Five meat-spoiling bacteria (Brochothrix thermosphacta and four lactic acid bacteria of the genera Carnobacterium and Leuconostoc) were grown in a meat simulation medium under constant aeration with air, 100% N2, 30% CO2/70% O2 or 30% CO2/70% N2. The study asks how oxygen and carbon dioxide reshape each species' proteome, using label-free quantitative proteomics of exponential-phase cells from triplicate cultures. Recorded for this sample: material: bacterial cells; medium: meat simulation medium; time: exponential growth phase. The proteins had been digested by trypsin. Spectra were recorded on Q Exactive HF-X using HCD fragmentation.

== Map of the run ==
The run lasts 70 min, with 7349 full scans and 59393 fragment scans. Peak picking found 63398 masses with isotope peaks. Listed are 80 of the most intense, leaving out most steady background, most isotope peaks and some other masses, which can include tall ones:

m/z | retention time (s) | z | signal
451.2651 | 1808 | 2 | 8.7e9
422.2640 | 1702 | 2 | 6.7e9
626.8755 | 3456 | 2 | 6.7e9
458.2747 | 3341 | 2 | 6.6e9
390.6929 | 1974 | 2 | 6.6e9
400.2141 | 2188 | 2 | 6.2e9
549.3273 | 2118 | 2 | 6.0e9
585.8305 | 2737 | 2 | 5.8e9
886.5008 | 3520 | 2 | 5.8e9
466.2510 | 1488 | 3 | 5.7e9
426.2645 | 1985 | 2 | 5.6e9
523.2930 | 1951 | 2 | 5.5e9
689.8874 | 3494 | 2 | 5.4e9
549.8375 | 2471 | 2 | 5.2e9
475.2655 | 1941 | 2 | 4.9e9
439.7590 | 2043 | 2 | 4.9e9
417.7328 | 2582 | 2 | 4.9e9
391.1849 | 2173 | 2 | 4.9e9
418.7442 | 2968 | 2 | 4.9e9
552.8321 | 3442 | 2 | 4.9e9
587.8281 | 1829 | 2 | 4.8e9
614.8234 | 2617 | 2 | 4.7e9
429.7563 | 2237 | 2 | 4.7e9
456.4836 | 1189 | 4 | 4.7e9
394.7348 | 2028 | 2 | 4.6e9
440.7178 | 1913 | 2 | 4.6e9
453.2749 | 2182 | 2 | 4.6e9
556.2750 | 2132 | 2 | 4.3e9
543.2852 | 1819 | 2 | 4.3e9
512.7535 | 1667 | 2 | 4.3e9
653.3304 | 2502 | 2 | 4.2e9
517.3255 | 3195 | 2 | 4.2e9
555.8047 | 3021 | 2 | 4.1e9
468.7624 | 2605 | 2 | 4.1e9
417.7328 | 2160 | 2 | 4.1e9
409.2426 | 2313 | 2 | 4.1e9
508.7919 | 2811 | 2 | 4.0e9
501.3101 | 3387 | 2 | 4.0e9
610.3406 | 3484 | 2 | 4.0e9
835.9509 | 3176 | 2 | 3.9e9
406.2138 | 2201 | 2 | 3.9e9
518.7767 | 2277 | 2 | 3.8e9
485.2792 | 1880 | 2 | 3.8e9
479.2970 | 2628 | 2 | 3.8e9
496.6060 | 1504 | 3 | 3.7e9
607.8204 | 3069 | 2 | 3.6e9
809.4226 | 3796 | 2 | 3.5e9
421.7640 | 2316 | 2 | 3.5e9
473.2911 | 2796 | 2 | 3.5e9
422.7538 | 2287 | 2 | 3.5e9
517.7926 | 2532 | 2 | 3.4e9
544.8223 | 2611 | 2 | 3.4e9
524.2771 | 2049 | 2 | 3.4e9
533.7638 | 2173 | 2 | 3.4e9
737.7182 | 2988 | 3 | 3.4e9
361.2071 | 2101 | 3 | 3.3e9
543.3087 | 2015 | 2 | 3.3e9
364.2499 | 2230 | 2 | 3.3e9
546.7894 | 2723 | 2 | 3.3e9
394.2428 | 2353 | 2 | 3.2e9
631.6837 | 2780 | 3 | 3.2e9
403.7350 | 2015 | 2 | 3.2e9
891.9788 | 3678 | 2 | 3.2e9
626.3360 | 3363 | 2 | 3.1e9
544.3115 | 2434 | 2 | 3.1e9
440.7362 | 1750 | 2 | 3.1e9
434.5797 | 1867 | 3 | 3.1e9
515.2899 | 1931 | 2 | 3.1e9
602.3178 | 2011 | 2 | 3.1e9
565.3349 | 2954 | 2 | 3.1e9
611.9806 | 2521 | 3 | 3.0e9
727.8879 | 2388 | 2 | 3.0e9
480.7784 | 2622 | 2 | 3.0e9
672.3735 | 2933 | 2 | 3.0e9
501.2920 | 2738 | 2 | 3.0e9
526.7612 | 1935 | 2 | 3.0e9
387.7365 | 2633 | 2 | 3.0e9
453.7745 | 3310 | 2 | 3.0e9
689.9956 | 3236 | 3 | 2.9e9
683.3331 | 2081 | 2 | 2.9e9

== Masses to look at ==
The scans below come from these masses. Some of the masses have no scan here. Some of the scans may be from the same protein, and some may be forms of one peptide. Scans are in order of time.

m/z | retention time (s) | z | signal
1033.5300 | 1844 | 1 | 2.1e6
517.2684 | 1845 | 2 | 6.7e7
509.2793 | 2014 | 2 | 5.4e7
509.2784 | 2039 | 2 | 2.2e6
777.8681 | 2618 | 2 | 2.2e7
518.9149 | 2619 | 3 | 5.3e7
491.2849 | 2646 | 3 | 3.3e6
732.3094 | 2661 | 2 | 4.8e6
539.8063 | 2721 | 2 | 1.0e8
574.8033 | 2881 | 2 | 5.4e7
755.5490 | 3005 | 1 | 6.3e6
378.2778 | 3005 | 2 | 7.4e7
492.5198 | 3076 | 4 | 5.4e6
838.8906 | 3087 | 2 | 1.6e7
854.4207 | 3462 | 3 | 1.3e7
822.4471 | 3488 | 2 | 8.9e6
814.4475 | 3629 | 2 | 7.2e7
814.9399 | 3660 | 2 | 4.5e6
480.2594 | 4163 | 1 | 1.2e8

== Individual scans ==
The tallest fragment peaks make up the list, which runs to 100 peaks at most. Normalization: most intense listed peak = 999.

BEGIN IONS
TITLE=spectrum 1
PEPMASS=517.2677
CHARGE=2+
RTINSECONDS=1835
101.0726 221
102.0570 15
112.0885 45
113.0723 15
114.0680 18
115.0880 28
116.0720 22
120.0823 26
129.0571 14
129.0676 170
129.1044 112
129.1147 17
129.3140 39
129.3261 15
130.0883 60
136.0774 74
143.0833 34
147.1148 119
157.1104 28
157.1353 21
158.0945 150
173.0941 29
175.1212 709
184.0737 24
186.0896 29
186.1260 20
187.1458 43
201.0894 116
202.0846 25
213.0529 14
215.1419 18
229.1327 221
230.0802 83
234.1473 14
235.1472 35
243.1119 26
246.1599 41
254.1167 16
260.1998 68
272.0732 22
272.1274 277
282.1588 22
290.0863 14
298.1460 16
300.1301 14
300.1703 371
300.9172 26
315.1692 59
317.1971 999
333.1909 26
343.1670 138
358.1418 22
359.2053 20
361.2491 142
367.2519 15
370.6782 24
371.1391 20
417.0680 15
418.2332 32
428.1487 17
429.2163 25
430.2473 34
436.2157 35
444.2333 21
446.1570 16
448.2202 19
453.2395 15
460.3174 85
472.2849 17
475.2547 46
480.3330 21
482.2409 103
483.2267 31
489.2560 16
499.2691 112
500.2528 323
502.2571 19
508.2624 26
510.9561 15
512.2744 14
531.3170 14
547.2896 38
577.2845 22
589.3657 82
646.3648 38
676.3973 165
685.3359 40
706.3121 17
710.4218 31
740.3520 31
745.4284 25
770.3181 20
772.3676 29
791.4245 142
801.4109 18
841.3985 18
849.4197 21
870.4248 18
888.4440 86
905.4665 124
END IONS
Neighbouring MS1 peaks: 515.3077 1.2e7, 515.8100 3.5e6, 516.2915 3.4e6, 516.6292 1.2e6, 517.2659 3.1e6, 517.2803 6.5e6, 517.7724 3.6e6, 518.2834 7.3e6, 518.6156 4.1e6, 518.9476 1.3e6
Suggested sequence: GANDSEVTLK
ID confidence: 0.99
From: beta-galactosidase (C122C_1097, A0ABP2B9W6)
Assigned peaks: 101.0726 -> a2+; 102.0570 -> immonium E; 129.0676 -> b2+; 129.1044 -> y1-H2O+; 130.0883 -> y1-NH3+; 147.1148 -> y1+; 243.1119 -> b3+; 260.1998 -> y2+; 358.1418 -> b4+; 361.2491 -> y3+; 428.1487 -> b5-NH3+; 444.2333 -> y8-H2O++; 446.1570 -> int(NDSE); 453.2395 -> y8++; 460.3174 -> y4+; 508.2624 -> prec-H2O++; 589.3657 -> y5+; 676.3973 -> y6+; 791.4245 -> y7+; 888.4440 -> y8-NH3+; 905.4665 -> y8+

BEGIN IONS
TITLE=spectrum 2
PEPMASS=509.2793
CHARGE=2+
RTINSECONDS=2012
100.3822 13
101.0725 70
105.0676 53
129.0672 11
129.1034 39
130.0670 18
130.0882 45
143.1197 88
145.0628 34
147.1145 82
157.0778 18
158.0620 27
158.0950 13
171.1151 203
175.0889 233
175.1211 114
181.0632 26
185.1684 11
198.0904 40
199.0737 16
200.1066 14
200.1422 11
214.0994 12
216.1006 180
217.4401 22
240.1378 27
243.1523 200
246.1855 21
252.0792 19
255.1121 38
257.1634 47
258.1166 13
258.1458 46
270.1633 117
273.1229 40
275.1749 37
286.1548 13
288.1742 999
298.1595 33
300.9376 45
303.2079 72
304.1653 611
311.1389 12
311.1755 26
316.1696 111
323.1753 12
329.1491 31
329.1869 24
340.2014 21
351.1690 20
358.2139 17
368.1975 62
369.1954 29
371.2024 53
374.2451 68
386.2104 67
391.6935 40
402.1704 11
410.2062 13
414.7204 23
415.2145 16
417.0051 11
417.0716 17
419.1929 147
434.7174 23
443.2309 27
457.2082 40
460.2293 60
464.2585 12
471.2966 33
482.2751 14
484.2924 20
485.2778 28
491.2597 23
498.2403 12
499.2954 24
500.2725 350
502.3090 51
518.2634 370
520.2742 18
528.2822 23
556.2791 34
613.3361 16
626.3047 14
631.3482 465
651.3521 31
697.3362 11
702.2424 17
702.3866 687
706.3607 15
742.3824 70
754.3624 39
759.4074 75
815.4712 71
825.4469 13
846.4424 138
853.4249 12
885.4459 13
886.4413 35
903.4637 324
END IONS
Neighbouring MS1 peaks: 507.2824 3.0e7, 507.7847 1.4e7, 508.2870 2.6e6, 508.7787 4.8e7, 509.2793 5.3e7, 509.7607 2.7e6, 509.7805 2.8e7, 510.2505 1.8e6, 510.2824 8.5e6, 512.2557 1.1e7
Suggested sequence: LGSQIVDER as its M+1 isotope
ID confidence: 0.99
From: beta-galactosidase (C122C_1097, A0ABP2B9W6)
Assigned peaks: 101.0725 -> immonium Q; 143.1197 -> a2+; 145.0628 -> int(GS); 158.0950 -> y1-NH3+; 171.1151 -> b2+; 175.1211 -> y1+; 198.0904 -> int(SQ-H2O); 216.1006 -> int(SQ); 240.1378 -> b3-H2O+; 255.1121 -> int(GSQ-H2O); 258.1458 -> b3+; 273.1229 -> int(GSQ); 286.1548 -> y2-H2O+; 304.1653 -> y2+; 311.1755 -> int(SQI-H2O); 329.1869 -> int(SQI); 358.2139 -> a4+; 368.1975 -> b4-H2O+; 371.2024 -> y6-H2O++; 386.2104 -> b4+; 402.1704 -> y3-NH3+; 414.7204 -> y7-H2O++; 415.2145 -> y7-NH3++; 419.1929 -> y3+; 443.2309 -> y8-H2O++; 471.2966 -> a5+; 499.2954 -> b5+; 518.2634 -> y4+; 613.3361 -> y5-H2O+; 631.3482 -> y5+; 742.3824 -> y6-NH3+; 759.4074 -> y6+; 846.4424 -> y7+; 885.4459 -> y8-H2O+; 886.4413 -> y8-NH3+; 903.4637 -> y8+

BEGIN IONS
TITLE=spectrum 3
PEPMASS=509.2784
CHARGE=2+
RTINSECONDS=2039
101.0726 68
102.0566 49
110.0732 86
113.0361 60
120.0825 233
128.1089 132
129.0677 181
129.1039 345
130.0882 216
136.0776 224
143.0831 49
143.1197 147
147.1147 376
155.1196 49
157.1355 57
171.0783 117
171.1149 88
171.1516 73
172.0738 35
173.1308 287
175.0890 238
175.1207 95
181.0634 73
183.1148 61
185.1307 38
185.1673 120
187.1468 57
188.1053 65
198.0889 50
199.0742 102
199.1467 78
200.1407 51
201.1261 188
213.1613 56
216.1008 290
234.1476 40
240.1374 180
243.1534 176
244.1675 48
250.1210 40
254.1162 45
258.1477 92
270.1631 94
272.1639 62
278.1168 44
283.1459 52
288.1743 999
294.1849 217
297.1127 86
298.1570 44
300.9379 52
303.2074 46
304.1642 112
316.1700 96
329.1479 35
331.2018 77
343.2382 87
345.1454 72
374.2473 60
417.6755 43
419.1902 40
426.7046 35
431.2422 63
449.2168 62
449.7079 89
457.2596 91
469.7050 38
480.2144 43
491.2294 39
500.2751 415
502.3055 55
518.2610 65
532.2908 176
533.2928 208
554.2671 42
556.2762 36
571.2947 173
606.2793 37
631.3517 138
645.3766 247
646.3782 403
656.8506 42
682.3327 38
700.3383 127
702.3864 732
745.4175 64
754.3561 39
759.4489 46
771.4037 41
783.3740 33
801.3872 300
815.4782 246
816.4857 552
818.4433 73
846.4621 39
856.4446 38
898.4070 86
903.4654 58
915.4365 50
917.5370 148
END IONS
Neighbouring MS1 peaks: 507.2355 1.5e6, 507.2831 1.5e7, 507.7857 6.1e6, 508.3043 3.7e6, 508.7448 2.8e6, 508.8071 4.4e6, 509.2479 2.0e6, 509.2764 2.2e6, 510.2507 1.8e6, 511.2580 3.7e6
Suggested sequence: LGSQIVDER as its M+1 isotope
ID confidence: 0.90
From: beta-galactosidase (C122C_1097, A0ABP2B9W6)
Assigned peaks: 101.0726 -> immonium Q; 102.0566 -> immonium E; 143.1197 -> a2+; 171.1149 -> b2+; 175.1207 -> y1+; 240.1374 -> b3-H2O+; 258.1477 -> b3+; 304.1642 -> y2+; 419.1902 -> y3+; 518.2610 -> y4+; 631.3517 -> y5+; 903.4654 -> y8+

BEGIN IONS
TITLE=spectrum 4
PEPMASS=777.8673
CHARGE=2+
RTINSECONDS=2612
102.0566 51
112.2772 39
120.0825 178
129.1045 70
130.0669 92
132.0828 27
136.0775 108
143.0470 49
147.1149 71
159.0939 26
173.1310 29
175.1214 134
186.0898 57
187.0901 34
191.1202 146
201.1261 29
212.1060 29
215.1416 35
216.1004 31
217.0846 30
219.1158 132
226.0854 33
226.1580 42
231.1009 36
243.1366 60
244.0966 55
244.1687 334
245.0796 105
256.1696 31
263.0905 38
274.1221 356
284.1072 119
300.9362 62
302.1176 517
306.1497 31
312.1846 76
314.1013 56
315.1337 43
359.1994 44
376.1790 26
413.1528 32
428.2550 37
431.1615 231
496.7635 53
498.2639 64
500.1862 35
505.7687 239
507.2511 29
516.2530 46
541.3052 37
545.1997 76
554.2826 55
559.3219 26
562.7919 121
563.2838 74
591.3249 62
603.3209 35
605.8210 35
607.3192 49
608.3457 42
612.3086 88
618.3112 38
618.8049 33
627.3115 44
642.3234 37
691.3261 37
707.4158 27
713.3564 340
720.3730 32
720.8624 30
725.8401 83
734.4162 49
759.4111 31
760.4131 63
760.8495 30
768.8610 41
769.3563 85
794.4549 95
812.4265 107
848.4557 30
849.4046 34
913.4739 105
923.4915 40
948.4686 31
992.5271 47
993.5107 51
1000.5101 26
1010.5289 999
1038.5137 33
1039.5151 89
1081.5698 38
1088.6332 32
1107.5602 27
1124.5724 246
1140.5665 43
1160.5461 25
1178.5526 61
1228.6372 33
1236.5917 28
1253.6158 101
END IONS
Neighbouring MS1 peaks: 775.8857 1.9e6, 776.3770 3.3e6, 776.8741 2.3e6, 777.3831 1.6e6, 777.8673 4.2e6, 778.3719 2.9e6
Suggested sequence: DWENPTVTNWHR
ID confidence: 0.99
From: beta-galactosidase (C122C_1097, A0ABP2B9W6)
Assigned peaks: 102.0566 -> immonium E; 159.0939 -> immonium W; 173.1310 -> int(TV-CO); 175.1214 -> y1+; 201.1261 -> int(TV); 212.1060 -> int(NP); 216.1004 -> int(TN); 226.0854 -> int(EN-H2O); 244.0966 -> int(EN); 274.1221 -> a2+; 284.1072 -> b2-H2O+; 302.1176 -> b2+; 312.1846 -> y2+; 413.1528 -> b3-H2O+; 431.1615 -> b3+; 496.7635 -> y8-H2O++; 498.2639 -> y3+; 505.7687 -> y8++; 554.2826 -> y9-NH3++; 562.7919 -> y9++; 612.3086 -> y4+; 618.3112 -> y10-H2O++; 618.8049 -> y10-NH3++; 627.3115 -> y10++; 713.3564 -> y5+; 768.8610 -> prec-H2O++; 769.3563 -> prec-NH3++; 812.4265 -> y6+; 913.4739 -> y7+; 992.5271 -> y8-H2O+; 993.5107 -> y8-NH3+; 1010.5289 -> y8+; 1124.5724 -> y9+; 1236.5917 -> y10-NH3+; 1253.6158 -> y10+

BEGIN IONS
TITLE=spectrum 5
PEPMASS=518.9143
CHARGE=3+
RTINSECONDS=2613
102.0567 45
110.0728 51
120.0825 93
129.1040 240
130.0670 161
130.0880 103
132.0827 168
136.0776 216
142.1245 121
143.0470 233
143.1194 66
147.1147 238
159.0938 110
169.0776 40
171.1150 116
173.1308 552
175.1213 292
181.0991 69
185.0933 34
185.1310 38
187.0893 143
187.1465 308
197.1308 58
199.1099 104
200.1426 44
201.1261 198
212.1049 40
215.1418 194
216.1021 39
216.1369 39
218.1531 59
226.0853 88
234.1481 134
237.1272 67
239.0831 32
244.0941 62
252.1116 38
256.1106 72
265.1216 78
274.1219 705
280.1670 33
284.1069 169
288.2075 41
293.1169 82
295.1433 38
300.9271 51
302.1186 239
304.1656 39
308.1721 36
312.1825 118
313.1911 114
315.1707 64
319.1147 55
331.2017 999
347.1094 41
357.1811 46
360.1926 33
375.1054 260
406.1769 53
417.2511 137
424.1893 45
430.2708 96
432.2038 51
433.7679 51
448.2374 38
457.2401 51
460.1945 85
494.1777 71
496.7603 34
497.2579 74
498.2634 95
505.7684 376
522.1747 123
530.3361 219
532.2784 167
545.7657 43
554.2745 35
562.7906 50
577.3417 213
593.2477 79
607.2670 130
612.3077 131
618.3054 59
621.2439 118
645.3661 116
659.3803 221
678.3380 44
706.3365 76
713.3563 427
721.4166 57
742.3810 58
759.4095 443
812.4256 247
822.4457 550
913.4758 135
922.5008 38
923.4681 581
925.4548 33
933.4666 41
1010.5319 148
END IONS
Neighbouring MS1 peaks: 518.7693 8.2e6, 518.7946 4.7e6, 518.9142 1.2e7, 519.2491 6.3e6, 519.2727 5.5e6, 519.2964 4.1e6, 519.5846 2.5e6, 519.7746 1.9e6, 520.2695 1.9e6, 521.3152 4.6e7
Same neutral mass as scan 4, in a different charge state and at about the same time. Shared peaks include scan 4's y3+, y4+, y5+, y6+, y7+, y8+, y8++ and y9++.
Suggested sequence: DWENPTVTNWHR
ID confidence: 0.99
From: beta-galactosidase (C122C_1097, A0ABP2B9W6)
Assigned peaks: 102.0567 -> immonium E; 110.0728 -> immonium H; 159.0938 -> immonium W; 175.1213 -> y1+; 274.1219 -> a2+; 284.1069 -> b2-H2O+; 302.1186 -> b2+; 312.1825 -> y2+; 315.1707 -> int(VTN); 357.1811 -> y5++; 448.2374 -> y7-H2O++; 457.2401 -> y7++; 496.7603 -> y8-H2O++; 497.2579 -> y8-NH3++; 498.2634 -> y3+; 505.7684 -> y8++; 554.2745 -> y9-NH3++; 562.7906 -> y9++; 612.3077 -> y4+; 618.3054 -> y10-H2O++; 713.3563 -> y5+; 812.4256 -> y6+; 913.4758 -> y7+; 1010.5319 -> y8+
Another precursor seems to contribute: ITYEIIER (2+, m/z 518.79): 215.1418 -> b2+; 304.1656 -> y2+; 417.2511 -> y3+; 530.3361 -> y4+; 659.3803 -> y5+; 822.4457 -> y6+

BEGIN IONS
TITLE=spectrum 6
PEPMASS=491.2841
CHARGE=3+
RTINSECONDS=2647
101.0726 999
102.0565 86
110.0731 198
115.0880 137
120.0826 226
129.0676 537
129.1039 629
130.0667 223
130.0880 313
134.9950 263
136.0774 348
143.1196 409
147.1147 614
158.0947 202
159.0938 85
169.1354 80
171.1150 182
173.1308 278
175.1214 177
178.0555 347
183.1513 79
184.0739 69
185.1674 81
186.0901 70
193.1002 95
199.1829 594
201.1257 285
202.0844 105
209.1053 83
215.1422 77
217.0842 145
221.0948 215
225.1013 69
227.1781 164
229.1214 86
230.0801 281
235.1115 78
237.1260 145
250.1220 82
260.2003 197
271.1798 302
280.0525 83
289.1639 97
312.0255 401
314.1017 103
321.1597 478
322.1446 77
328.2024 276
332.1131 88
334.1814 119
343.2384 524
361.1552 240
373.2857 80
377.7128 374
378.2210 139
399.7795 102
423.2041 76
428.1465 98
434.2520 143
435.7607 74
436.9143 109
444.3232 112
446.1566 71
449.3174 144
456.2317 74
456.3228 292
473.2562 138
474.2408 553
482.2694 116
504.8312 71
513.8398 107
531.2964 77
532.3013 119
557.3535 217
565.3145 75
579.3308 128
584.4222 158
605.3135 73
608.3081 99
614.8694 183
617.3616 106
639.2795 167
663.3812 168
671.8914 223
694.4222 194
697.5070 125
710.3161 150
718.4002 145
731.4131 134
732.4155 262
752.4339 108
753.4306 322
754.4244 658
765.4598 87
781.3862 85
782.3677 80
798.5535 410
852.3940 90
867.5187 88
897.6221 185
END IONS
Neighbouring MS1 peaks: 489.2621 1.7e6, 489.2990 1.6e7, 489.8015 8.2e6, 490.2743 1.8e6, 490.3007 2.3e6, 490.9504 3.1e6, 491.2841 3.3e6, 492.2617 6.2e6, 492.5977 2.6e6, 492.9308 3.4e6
Suggested sequence: GANDSEVTLKLPVK as its M+1 isotope
ID confidence: 0.99
From: beta-galactosidase (C122C_1097, A0ABP2B9W6)
Assigned peaks: 101.0726 -> a2+; 102.0565 -> immonium E; 129.0676 -> b2+; 129.1039 -> y1-H2O+; 130.0880 -> y1-NH3+; 147.1147 -> y1+; 225.1013 -> b3-H2O+; 314.1017 -> int(DSE-H2O); 332.1131 -> int(DSE); 343.2384 -> y3+; 399.7795 -> y7++; 428.1465 -> b5-NH3+; 446.1566 -> int(NDSE); 449.3174 -> y8++; 456.3228 -> y4+; 504.8312 -> y9-H2O++; 513.8398 -> y9++; 557.3535 -> y10++; 584.4222 -> y5+; 614.8694 -> y11++; 663.3812 -> y12-NH3++; 671.8914 -> y12++; 697.5070 -> y6+; 798.5535 -> y7+; 897.6221 -> y8+

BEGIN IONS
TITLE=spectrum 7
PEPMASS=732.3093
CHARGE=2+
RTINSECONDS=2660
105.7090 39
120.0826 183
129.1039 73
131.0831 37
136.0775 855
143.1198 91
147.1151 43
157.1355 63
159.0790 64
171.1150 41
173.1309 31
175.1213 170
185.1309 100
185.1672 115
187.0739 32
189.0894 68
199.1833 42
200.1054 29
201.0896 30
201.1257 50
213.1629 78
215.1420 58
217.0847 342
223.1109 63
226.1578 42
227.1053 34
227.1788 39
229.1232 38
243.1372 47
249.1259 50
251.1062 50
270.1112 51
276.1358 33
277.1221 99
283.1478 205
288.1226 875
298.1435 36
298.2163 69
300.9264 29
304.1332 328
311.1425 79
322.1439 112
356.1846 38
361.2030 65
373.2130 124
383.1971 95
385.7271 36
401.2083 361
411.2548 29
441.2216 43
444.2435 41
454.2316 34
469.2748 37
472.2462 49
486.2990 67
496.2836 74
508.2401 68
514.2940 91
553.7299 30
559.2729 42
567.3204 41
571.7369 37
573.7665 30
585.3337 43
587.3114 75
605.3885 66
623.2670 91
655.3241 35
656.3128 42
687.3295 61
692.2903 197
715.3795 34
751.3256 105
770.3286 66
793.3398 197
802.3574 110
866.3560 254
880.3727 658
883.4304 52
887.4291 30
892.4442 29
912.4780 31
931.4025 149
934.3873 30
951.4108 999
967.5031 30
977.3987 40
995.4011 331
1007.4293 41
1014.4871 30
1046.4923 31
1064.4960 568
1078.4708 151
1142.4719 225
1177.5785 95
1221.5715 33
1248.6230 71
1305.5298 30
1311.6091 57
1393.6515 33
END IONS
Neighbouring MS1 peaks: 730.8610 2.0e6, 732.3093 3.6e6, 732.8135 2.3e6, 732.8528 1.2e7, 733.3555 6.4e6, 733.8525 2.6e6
Suggested sequence: ASYFEDQDM(+15.99)WR
ID confidence: 0.99
From: beta-galactosidase (C122C_1097, A0ABP2B9W6)
Assigned peaks: 120.0826 -> immonium F; 131.0831 -> a2+; 136.0775 -> immonium Y; 159.0790 -> b2+; 175.1213 -> y1+; 304.1332 -> b3-H2O+; 322.1439 -> b3+; 361.2030 -> y2+; 444.2435 -> y3-CH4SO+; 508.2401 -> y3+; 559.2729 -> y4-CH4SO+; 571.7369 -> y8++; 623.2670 -> y4+; 687.3295 -> y5-CH4SO+; 751.3256 -> y5+; 802.3574 -> y6-CH4SO+; 866.3560 -> y6+; 931.4025 -> y7-CH4SO+; 977.3987 -> y7-H2O+; 995.4011 -> y7+; 1078.4708 -> y8-CH4SO+; 1142.4719 -> y8+; 1305.5298 -> y9+

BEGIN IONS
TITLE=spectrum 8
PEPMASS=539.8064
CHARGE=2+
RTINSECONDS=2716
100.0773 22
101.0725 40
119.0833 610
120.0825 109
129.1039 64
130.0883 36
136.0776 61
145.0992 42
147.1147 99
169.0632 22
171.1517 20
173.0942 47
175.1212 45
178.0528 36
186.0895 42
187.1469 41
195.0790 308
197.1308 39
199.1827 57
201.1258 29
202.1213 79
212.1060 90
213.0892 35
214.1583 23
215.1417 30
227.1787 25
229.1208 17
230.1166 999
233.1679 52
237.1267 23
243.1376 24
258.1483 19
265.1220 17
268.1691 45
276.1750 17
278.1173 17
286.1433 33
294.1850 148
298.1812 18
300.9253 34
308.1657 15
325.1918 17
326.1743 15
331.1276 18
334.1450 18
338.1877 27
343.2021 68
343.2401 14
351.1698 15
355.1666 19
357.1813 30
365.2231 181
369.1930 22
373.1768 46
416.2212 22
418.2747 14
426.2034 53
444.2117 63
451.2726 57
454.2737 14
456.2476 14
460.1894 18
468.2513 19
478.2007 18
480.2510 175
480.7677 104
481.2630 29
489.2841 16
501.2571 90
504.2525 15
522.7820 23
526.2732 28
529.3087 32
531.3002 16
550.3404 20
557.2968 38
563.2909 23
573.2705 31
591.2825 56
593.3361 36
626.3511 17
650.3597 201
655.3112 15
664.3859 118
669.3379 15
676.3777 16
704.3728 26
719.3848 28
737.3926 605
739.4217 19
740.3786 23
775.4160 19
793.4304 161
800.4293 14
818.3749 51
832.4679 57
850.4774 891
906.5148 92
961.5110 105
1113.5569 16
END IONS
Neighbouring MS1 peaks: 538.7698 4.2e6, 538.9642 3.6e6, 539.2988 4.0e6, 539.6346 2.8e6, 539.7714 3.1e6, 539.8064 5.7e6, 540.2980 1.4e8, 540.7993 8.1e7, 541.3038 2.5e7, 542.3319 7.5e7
Suggested sequence: ATIENVLYR
ID confidence: 0.90
From: beta-galactosidase (C122C_1097, A0ABP2B9W6)
Assigned peaks: 136.0776 -> immonium Y; 145.0992 -> a2+; 173.0942 -> b2+; 175.1212 -> y1+; 268.1691 -> b3-H2O+; 338.1877 -> y2+; 451.2726 -> y3+; 550.3404 -> y4+; 664.3859 -> y5+; 775.4160 -> y6-H2O+; 793.4304 -> y6+; 906.5148 -> y7+
Another precursor seems to contribute: TQLSGIDAFK (2+, m/z 540.30): 147.1147 -> y1+; 230.1166 -> b2+; 294.1850 -> y2+; 343.2021 -> b3+; 365.2231 -> y3+; 480.2510 -> y4+; 593.3361 -> y5+; 650.3597 -> y6+; 737.3926 -> y7+; 850.4774 -> y8+

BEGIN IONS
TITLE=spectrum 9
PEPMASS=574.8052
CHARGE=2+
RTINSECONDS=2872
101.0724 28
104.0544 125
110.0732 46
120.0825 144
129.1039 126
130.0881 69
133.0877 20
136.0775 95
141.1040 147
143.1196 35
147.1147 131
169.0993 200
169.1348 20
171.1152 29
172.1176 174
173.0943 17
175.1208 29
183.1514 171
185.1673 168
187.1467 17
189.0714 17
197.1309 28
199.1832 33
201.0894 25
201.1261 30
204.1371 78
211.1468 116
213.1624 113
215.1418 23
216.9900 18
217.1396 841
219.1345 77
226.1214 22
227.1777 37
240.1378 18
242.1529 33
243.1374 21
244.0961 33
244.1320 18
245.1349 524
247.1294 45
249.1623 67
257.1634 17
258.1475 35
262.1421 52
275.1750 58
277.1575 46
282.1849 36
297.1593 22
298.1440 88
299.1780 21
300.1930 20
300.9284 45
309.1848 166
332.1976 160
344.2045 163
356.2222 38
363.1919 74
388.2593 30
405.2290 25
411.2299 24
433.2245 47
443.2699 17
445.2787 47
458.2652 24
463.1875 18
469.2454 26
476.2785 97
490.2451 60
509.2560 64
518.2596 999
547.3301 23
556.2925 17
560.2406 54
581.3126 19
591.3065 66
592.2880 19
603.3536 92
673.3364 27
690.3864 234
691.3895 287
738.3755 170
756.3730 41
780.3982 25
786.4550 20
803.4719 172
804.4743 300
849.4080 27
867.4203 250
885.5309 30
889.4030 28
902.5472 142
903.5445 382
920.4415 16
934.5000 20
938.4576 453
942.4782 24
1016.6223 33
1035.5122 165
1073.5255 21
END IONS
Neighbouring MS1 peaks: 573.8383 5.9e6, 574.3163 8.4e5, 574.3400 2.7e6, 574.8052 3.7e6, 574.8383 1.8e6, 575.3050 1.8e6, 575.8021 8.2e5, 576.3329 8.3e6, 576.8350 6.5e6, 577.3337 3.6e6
Suggested sequence: LPAEFDLTDK
ID confidence: 0.99
From: beta-galactosidase (C122C_1097, A0ABP2B9W6)
Assigned peaks: 120.0825 -> immonium F; 129.1039 -> y1-H2O+; 130.0881 -> y1-NH3+; 147.1147 -> y1+; 183.1514 -> a2+; 211.1468 -> b2+; 244.1320 -> y2-H2O+; 262.1421 -> y2+; 282.1849 -> b3+; 298.1440 -> int(PAE); 363.1919 -> y3+; 411.2299 -> b4+; 458.2652 -> y4-H2O+; 463.1875 -> int(AEFD); 476.2785 -> y4+; 509.2560 -> y9-H2O++; 518.2596 -> y9++; 560.2406 -> int(PAEFD); 591.3065 -> y5+; 738.3755 -> y6+; 849.4080 -> y7-H2O+; 867.4203 -> y7+; 920.4415 -> y8-H2O+; 938.4576 -> y8+; 1035.5122 -> y9+
Another precursor seems to contribute: MIVLSGTIGAGK (2+, m/z 573.84): 204.1371 -> y2+; 245.1349 -> b2+; 275.1750 -> y3+; 332.1976 -> y4+; 344.2045 -> b3+; 603.3536 -> y7+; 690.3864 -> y8+; 803.4719 -> y9+; 902.5472 -> y10+

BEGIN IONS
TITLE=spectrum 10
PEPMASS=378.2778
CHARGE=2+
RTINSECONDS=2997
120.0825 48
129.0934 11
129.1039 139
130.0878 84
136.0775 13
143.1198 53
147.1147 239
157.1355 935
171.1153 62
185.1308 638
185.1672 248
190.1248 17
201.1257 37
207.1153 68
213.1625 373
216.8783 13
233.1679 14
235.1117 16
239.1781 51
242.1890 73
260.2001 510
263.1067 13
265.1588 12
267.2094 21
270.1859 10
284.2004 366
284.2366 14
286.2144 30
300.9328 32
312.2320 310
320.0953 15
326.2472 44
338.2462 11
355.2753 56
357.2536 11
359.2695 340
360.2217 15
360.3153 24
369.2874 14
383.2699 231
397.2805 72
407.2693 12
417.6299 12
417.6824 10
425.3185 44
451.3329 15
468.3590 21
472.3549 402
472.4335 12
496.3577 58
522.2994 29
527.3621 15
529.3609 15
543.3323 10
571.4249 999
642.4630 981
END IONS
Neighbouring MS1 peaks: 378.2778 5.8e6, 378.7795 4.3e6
Suggested sequence: LAVLVLK
ID confidence: 0.99
From: beta-galactosidase (C122C_1097, A0ABP2B9W6)
Assigned peaks: 129.1039 -> y1-H2O+; 130.0878 -> y1-NH3+; 143.1198 -> int(AV-CO); 147.1147 -> y1+; 157.1355 -> a2+; 171.1153 -> int(AV); 185.1308 -> b2+; 185.1672 -> int(VL-CO); 213.1625 -> int(VL); 242.1890 -> y2-H2O+; 260.2001 -> y2+; 284.2004 -> b3+; 286.2144 -> y5++; 312.2320 -> int(VLV); 326.2472 -> int(LVL); 359.2695 -> y3+; 383.2699 -> int(AVLV); 425.3185 -> int(VLVL); 468.3590 -> a5+; 472.3549 -> y4+; 496.3577 -> b5+; 571.4249 -> y5+; 642.4630 -> y6+

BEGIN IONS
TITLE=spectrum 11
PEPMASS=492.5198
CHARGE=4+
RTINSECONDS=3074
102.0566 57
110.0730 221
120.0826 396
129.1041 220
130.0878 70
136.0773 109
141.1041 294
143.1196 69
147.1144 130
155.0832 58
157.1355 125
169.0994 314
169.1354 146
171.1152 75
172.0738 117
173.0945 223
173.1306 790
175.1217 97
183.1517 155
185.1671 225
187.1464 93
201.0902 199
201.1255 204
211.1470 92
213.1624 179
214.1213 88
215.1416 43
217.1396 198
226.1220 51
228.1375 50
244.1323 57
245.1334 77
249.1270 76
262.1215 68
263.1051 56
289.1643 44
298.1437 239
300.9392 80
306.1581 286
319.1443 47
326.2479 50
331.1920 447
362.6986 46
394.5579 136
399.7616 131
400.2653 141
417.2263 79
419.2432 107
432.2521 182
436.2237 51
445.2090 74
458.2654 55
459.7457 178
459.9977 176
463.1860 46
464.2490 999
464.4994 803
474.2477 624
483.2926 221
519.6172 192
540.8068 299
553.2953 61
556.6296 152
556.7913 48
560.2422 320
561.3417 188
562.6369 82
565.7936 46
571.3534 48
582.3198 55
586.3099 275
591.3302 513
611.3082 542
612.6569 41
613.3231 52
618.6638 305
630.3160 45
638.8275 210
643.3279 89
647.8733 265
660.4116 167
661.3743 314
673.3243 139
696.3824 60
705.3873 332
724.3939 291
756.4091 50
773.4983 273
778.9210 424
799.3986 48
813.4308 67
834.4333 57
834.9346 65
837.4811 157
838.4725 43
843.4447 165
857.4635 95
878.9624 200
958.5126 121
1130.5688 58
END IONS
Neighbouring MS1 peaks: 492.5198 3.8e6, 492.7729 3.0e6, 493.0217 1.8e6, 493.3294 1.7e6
Suggested sequence: LPAEFDLTDKLIHGQNR
ID confidence: 0.99
From: beta-galactosidase (C122C_1097, A0ABP2B9W6)
Assigned peaks: 102.0566 -> immonium E; 110.0730 -> immonium H; 120.0826 -> immonium F; 141.1041 -> int(PA-CO); 169.0994 -> int(PA); 173.0945 -> int(AE-CO); 175.1217 -> y1+; 183.1517 -> a2+; 187.1464 -> int(LT-CO); 201.0902 -> int(AE); 211.1470 -> b2+; 215.1416 -> int(LT); 244.1323 -> int(DK); 263.1051 -> int(FD); 289.1643 -> y2+; 298.1437 -> int(PAE); 306.1581 -> y5++; 362.6986 -> y6++; 394.5579 -> y10+++; 417.2263 -> y3+; 419.2432 -> y7++; 432.2521 -> y11+++; 458.2654 -> int(LTDK); 463.1860 -> int(AEFD); 464.2490 -> y16++++; 464.4994 -> y16++++ isotope; 474.2477 -> y4+; 483.2926 -> y8++; 519.6172 -> y13+++; 540.8068 -> y9++; 556.7913 -> b10-H2O++; 560.2422 -> int(PAEFD); 562.6369 -> y14+++; 565.7936 -> b10++; 582.3198 -> y10-H2O++; 586.3099 -> y15+++; 591.3302 -> y10++; 611.3082 -> y5+; 618.6638 -> y16+++; 647.8733 -> y11++; 673.3243 -> b6+; 696.3824 -> y12-H2O++; 705.3873 -> y12++; 724.3939 -> y6+; 778.9210 -> y13++; 834.4333 -> y14-H2O++; 834.9346 -> y14-NH3++; 837.4811 -> y7+; 843.4447 -> y14++; 878.9624 -> y15++

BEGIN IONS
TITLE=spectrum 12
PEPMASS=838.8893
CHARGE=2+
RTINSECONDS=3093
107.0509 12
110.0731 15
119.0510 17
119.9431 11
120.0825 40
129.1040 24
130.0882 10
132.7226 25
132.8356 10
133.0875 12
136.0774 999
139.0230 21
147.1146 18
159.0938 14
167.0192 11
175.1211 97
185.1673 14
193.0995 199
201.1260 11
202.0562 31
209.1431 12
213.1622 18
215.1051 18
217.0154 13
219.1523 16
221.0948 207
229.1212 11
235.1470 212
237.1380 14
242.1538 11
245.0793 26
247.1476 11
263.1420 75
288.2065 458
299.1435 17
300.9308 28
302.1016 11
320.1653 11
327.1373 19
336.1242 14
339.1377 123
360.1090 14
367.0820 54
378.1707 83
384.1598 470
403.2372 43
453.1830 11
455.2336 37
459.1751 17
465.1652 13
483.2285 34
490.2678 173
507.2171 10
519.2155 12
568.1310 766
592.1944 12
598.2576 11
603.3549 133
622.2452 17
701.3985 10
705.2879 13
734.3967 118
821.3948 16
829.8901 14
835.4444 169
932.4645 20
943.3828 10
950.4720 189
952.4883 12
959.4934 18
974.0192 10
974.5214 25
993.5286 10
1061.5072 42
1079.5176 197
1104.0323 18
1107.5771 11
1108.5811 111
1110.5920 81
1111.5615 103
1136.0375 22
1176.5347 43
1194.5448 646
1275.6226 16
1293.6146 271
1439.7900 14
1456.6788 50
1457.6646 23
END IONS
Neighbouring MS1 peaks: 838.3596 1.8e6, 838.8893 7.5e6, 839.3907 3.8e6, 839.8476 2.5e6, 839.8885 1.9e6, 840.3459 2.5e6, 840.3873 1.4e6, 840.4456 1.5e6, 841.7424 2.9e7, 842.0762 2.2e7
Suggested sequence: GYYVDEDTMISDIR
ID confidence: 0.99
From: beta-galactosidase (C122C_1097, A0ABP2B9W6)
Assigned peaks: 136.0774 -> immonium Y; 175.1211 -> y1+; 193.0995 -> a2+; 201.1260 -> int(IS); 215.1051 -> int(VD); 221.0948 -> b2+; 229.1212 -> int(DI); 235.1470 -> int(YV-CO); 245.0793 -> int(DE); 263.1420 -> int(YV); 288.2065 -> y2+; 299.1435 -> int(YY-CO); 327.1373 -> int(YY); 360.1090 -> int(DED); 378.1707 -> int(YVD); 384.1598 -> b3+; 403.2372 -> y3+; 455.2336 -> a4+; 459.1751 -> int(VDED); 483.2285 -> b4+; 490.2678 -> y4+; 507.2171 -> int(YVDE); 598.2576 -> b5+; 603.3549 -> y5+; 734.3967 -> y6+; 829.8901 -> prec-H2O++; 835.4444 -> y7+; 932.4645 -> y8-H2O+; 943.3828 -> b8+; 950.4720 -> y8+; 1061.5072 -> y9-H2O+; 1079.5176 -> y9+; 1176.5347 -> y10-H2O+; 1194.5448 -> y10+; 1293.6146 -> y11+; 1456.6788 -> y12+

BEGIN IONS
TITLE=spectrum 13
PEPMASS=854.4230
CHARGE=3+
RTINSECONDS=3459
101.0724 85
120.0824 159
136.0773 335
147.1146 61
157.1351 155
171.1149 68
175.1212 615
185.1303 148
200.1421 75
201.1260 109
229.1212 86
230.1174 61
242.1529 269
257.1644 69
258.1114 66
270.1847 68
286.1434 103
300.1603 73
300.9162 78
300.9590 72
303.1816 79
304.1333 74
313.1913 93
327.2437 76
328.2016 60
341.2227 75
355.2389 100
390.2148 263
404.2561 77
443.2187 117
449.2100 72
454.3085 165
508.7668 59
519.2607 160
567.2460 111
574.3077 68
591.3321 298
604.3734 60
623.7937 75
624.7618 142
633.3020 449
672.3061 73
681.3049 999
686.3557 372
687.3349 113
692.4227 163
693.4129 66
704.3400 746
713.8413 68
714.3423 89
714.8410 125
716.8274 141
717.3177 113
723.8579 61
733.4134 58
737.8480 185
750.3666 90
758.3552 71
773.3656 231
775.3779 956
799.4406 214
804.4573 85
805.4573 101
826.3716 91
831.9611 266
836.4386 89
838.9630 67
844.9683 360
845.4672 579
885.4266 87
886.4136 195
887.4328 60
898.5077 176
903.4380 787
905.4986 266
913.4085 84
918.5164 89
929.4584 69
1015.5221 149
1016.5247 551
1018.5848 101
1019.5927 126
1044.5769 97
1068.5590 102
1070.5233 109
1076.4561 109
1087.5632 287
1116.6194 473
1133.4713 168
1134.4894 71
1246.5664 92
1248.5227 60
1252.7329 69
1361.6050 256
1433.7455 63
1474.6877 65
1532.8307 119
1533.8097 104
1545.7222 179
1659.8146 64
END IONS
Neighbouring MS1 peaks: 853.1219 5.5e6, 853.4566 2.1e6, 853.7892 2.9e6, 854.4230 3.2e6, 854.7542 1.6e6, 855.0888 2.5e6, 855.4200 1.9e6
Suggested sequence: LPMHTDMSYGLDLALQAANESQR
ID confidence: 0.99
From: beta-galactosidase (C122C_1097, A0ABP2B9W6)
Assigned peaks: 101.0724 -> immonium Q; 136.0773 -> immonium Y; 157.1351 -> int(LA-CO); 171.1149 -> int(GL); 175.1212 -> y1+; 185.1303 -> int(LA); 201.1260 -> int(LD-CO); 229.1212 -> int(LD); 242.1529 -> int(LQ); 286.1434 -> int(GLD); 300.1603 -> int(DLA); 303.1816 -> y2+; 313.1913 -> int(ALQ); 390.2148 -> y3+; 443.2187 -> y8-H2O++; 449.2100 -> int(YGLD); 508.7668 -> y9++; 519.2607 -> y4+; 567.2460 -> b10++; 623.7937 -> b11++; 633.3020 -> y5+; 672.3061 -> b12-H2O++; 681.3049 -> b12++; 704.3400 -> y6+; 737.8480 -> b13++; 758.3552 -> y7-NH3+; 773.3656 -> b14++; 775.3779 -> y7+; 826.3716 -> b7+; 885.4266 -> y8-H2O+; 886.4136 -> y8-NH3+; 903.4380 -> y8+; 913.4085 -> b8+; 929.4584 -> b17++; 1016.5247 -> y9+; 1076.4561 -> b9+; 1087.5632 -> y10+; 1246.5664 -> b11+; 1361.6050 -> b12+; 1474.6877 -> b13+; 1545.7222 -> b14+
Another precursor seems to contribute: SAHPNIEVGYTQELLTAETATLAK (3+, m/z 853.12): 147.1146 -> y1+; 604.3734 -> y6+; 733.4134 -> y7+; 804.4573 -> y8+; 905.4986 -> y9+; 1018.5848 -> y10+

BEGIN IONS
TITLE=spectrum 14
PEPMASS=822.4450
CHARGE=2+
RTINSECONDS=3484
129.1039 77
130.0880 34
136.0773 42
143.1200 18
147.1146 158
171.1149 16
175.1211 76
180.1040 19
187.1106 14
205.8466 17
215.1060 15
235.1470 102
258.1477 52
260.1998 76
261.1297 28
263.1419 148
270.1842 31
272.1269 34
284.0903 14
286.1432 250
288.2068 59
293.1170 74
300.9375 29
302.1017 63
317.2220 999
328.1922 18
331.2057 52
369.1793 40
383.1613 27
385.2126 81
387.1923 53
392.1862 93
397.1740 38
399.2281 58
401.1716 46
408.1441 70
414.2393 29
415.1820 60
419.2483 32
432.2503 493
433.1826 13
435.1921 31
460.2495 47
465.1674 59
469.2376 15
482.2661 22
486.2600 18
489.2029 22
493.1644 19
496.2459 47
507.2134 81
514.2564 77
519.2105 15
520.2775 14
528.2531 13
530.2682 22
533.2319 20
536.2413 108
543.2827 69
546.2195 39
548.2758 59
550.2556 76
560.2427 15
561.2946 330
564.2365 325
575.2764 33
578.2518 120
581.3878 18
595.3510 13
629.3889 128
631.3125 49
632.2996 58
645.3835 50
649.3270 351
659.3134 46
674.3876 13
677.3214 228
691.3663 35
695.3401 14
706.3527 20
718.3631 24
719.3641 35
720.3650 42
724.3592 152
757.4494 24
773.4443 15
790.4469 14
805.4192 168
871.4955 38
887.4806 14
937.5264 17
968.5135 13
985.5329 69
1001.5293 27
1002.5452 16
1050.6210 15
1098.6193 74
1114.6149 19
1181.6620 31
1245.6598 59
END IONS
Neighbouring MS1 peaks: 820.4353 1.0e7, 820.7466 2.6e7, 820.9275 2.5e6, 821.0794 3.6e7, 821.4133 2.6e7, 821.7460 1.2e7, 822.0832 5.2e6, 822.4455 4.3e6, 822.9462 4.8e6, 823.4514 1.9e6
Suggested sequence: DGLLM(+15.99)LNNQPLMIR
ID confidence: 0.90
From: beta-galactosidase (C122C_1097, A0ABP2B9W6)
Assigned peaks: 175.1211 -> y1+; 258.1477 -> a3+; 286.1432 -> b3+; 288.2068 -> y2+; 399.2281 -> b4+; 419.2483 -> y3+; 482.2661 -> b5-CH4SO+; 528.2531 -> b5-H2O+; 595.3510 -> b6-CH4SO+; 629.3889 -> y5+; 757.4494 -> y6+; 790.4469 -> prec-CH4SO++; 871.4955 -> y7+; 968.5135 -> y8-NH3+; 985.5329 -> y8+; 1098.6193 -> y9+; 1181.6620 -> y10-CH4SO+; 1245.6598 -> y10+

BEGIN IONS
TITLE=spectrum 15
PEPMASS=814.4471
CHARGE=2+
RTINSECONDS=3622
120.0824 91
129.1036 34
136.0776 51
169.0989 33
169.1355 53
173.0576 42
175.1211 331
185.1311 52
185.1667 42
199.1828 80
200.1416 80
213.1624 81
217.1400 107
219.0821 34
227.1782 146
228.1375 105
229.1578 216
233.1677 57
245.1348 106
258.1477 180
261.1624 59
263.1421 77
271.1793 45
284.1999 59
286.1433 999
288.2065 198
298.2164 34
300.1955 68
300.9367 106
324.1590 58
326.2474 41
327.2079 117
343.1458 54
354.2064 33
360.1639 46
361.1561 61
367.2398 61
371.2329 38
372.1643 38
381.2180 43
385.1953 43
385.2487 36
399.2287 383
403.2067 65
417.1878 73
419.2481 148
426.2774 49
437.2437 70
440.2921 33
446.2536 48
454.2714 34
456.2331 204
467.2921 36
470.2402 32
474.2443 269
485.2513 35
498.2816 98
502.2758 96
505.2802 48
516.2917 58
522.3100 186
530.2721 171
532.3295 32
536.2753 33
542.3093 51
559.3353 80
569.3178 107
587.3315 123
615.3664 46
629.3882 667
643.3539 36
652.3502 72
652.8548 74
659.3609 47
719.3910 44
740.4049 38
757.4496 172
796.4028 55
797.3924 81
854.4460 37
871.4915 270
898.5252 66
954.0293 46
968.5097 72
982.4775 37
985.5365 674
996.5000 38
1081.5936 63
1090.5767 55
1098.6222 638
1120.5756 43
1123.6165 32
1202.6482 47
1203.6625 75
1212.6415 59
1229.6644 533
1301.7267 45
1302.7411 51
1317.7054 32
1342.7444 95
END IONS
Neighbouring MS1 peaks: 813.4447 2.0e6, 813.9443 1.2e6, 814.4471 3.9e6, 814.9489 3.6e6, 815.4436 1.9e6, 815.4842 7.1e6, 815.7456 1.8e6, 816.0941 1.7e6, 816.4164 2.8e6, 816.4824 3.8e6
Against scan 14, the neutral mass is about 16.00 Da lighter. Shared peaks include that scan's y1+, y2+, y3+, y5+, y6+, y7+, y8+ and y9+. Shifted by that mass: scan 14's y10+ to 1229.6644.
Suggested sequence: DGLLMLNNQPLMIR
ID confidence: 0.99
From: beta-galactosidase (C122C_1097, A0ABP2B9W6)
Assigned peaks: 173.0576 -> b2+; 175.1211 -> y1+; 199.1828 -> int(LL-CO); 217.1400 -> int(LM-CO); 227.1782 -> int(LL); 245.1348 -> int(LM); 258.1477 -> a3+; 271.1793 -> y2-NH3+; 284.1999 -> int(GLL); 286.1433 -> b3+; 288.2065 -> y2+; 371.2329 -> a4+; 381.2180 -> b4-H2O+; 399.2287 -> b4+; 419.2481 -> y3+; 470.2402 -> int(LNNQ); 502.2758 -> a5+; 530.2721 -> b5+; 532.3295 -> y4+; 629.3882 -> y5+; 643.3539 -> b6+; 757.4496 -> y6+; 871.4915 -> y7+; 968.5097 -> y8-NH3+; 982.4775 -> b9-NH3+; 985.5365 -> y8+; 1081.5936 -> y9-NH3+; 1098.6222 -> y9+; 1212.6415 -> y10-NH3+; 1229.6644 -> y10+; 1342.7444 -> y11+
Another precursor seems to contribute: NIVVLGSLNVDNIMK (2+, m/z 814.97): 228.1375 -> b2+; 327.2079 -> b3+; 426.2774 -> b4+; 1090.5767 -> y10+; 1203.6625 -> y11+

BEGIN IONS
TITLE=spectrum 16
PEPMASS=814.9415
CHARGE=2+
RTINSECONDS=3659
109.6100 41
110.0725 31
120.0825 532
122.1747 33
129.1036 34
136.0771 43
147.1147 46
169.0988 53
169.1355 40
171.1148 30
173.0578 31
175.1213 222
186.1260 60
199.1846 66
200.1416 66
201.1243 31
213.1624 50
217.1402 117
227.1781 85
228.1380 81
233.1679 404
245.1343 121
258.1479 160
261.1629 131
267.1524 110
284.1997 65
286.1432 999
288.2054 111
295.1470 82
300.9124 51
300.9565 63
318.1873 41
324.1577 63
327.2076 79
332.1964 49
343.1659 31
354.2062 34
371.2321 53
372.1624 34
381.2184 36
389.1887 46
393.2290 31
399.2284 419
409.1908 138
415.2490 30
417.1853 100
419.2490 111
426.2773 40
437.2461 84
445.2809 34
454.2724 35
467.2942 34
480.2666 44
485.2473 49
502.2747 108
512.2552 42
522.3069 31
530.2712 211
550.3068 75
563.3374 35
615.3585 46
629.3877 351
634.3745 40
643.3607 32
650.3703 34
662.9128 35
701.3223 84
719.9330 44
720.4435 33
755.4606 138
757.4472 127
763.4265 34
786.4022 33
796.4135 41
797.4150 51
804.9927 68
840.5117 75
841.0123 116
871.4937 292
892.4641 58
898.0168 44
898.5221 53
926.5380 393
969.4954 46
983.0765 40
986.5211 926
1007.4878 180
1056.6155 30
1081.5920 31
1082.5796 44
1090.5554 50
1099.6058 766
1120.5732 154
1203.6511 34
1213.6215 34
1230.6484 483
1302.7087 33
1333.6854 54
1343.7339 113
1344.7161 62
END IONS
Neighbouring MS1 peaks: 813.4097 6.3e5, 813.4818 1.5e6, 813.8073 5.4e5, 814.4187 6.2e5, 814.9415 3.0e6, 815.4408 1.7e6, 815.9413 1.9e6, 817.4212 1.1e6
Against scan 15, the neutral mass is about 0.99 Da heavier. Recurring here: scan 15's b5+, b6+, y1+, y2+, y3+, y5+, y6+ and y7+. Moved by the same mass: scan 15's y8+ to 986.5211, y9+ to 1099.6058, y10+ to 1230.6484, y11+ to 1343.7339.
Suggested sequence: DGLLMLN(+0.98)NQPLMIR
ID confidence: 0.98
From: beta-galactosidase (C122C_1097, A0ABP2B9W6)
Assigned peaks: 171.1148 -> int(GL); 173.0578 -> b2+; 175.1213 -> y1+; 199.1846 -> int(LL-CO); 217.1402 -> int(LM-CO); 227.1781 -> int(LL); 245.1343 -> int(LM); 258.1479 -> a3+; 284.1997 -> int(GLL); 286.1432 -> b3+; 288.2054 -> y2+; 343.1659 -> int(LN(+0.98)N); 371.2321 -> a4+; 381.2184 -> b4-H2O+; 399.2284 -> b4+; 419.2490 -> y3+; 485.2473 -> y8-NH3++; 502.2747 -> a5+; 512.2552 -> b5-H2O+; 530.2712 -> b5+; 550.3068 -> y9++; 615.3585 -> a6+; 629.3877 -> y5+; 643.3607 -> b6+; 757.4472 -> y6+; 871.4937 -> y7+; 969.4954 -> y8-NH3+; 986.5211 -> y8+; 1082.5796 -> y9-NH3+; 1099.6058 -> y9+; 1213.6215 -> y10-NH3+; 1230.6484 -> y10+; 1343.7339 -> y11+

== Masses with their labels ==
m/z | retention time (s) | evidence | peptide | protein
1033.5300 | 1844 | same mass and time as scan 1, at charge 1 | GANDSEVTLK | beta-galactosidase (A0ABP2B9W6)
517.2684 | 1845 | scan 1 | GANDSEVTLK | beta-galactosidase (A0ABP2B9W6)
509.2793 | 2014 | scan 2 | LGSQIVDER as its M+1 isotope | beta-galactosidase (A0ABP2B9W6)
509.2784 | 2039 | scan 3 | LGSQIVDER as its M+1 isotope | beta-galactosidase (A0ABP2B9W6)
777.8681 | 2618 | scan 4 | DWENPTVTNWHR | beta-galactosidase (A0ABP2B9W6)
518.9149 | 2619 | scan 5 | DWENPTVTNWHR | beta-galactosidase (A0ABP2B9W6)
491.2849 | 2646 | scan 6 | GANDSEVTLKLPVK as its M+1 isotope | beta-galactosidase (A0ABP2B9W6)
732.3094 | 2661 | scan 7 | ASYFEDQDM(+15.99)WR | beta-galactosidase (A0ABP2B9W6)
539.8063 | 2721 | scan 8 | ATIENVLYR | beta-galactosidase (A0ABP2B9W6)
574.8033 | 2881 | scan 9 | LPAEFDLTDK | beta-galactosidase (A0ABP2B9W6)
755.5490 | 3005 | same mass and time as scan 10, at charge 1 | LAVLVLK | beta-galactosidase (A0ABP2B9W6)
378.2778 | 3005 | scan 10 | LAVLVLK | beta-galactosidase (A0ABP2B9W6)
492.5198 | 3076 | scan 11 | LPAEFDLTDKLIHGQNR | beta-galactosidase (A0ABP2B9W6)
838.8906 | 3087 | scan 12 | GYYVDEDTMISDIR | beta-galactosidase (A0ABP2B9W6)
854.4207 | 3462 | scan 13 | LPMHTDMSYGLDLALQAANESQR | beta-galactosidase (A0ABP2B9W6)
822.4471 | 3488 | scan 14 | DGLLM(+15.99)LNNQPLMIR | beta-galactosidase (A0ABP2B9W6)
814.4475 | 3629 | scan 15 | DGLLMLNNQPLMIR | beta-galactosidase (A0ABP2B9W6)
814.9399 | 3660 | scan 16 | DGLLMLN(+0.98)NQPLMIR | beta-galactosidase (A0ABP2B9W6)
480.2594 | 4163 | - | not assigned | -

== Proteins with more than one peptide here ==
- Scans 1, 2, 3, 4, 5, 6, 7, 8, 9, 10, 11, 12, 13, 14, 15 and 16: 12 peptides of beta-galactosidase (C122C_1097, A0ABP2B9W6). These scans cover residues 2-10, 12-46, 164-187, 191-201, 271-293, 335-348 and 360-373 of its 1032 residues.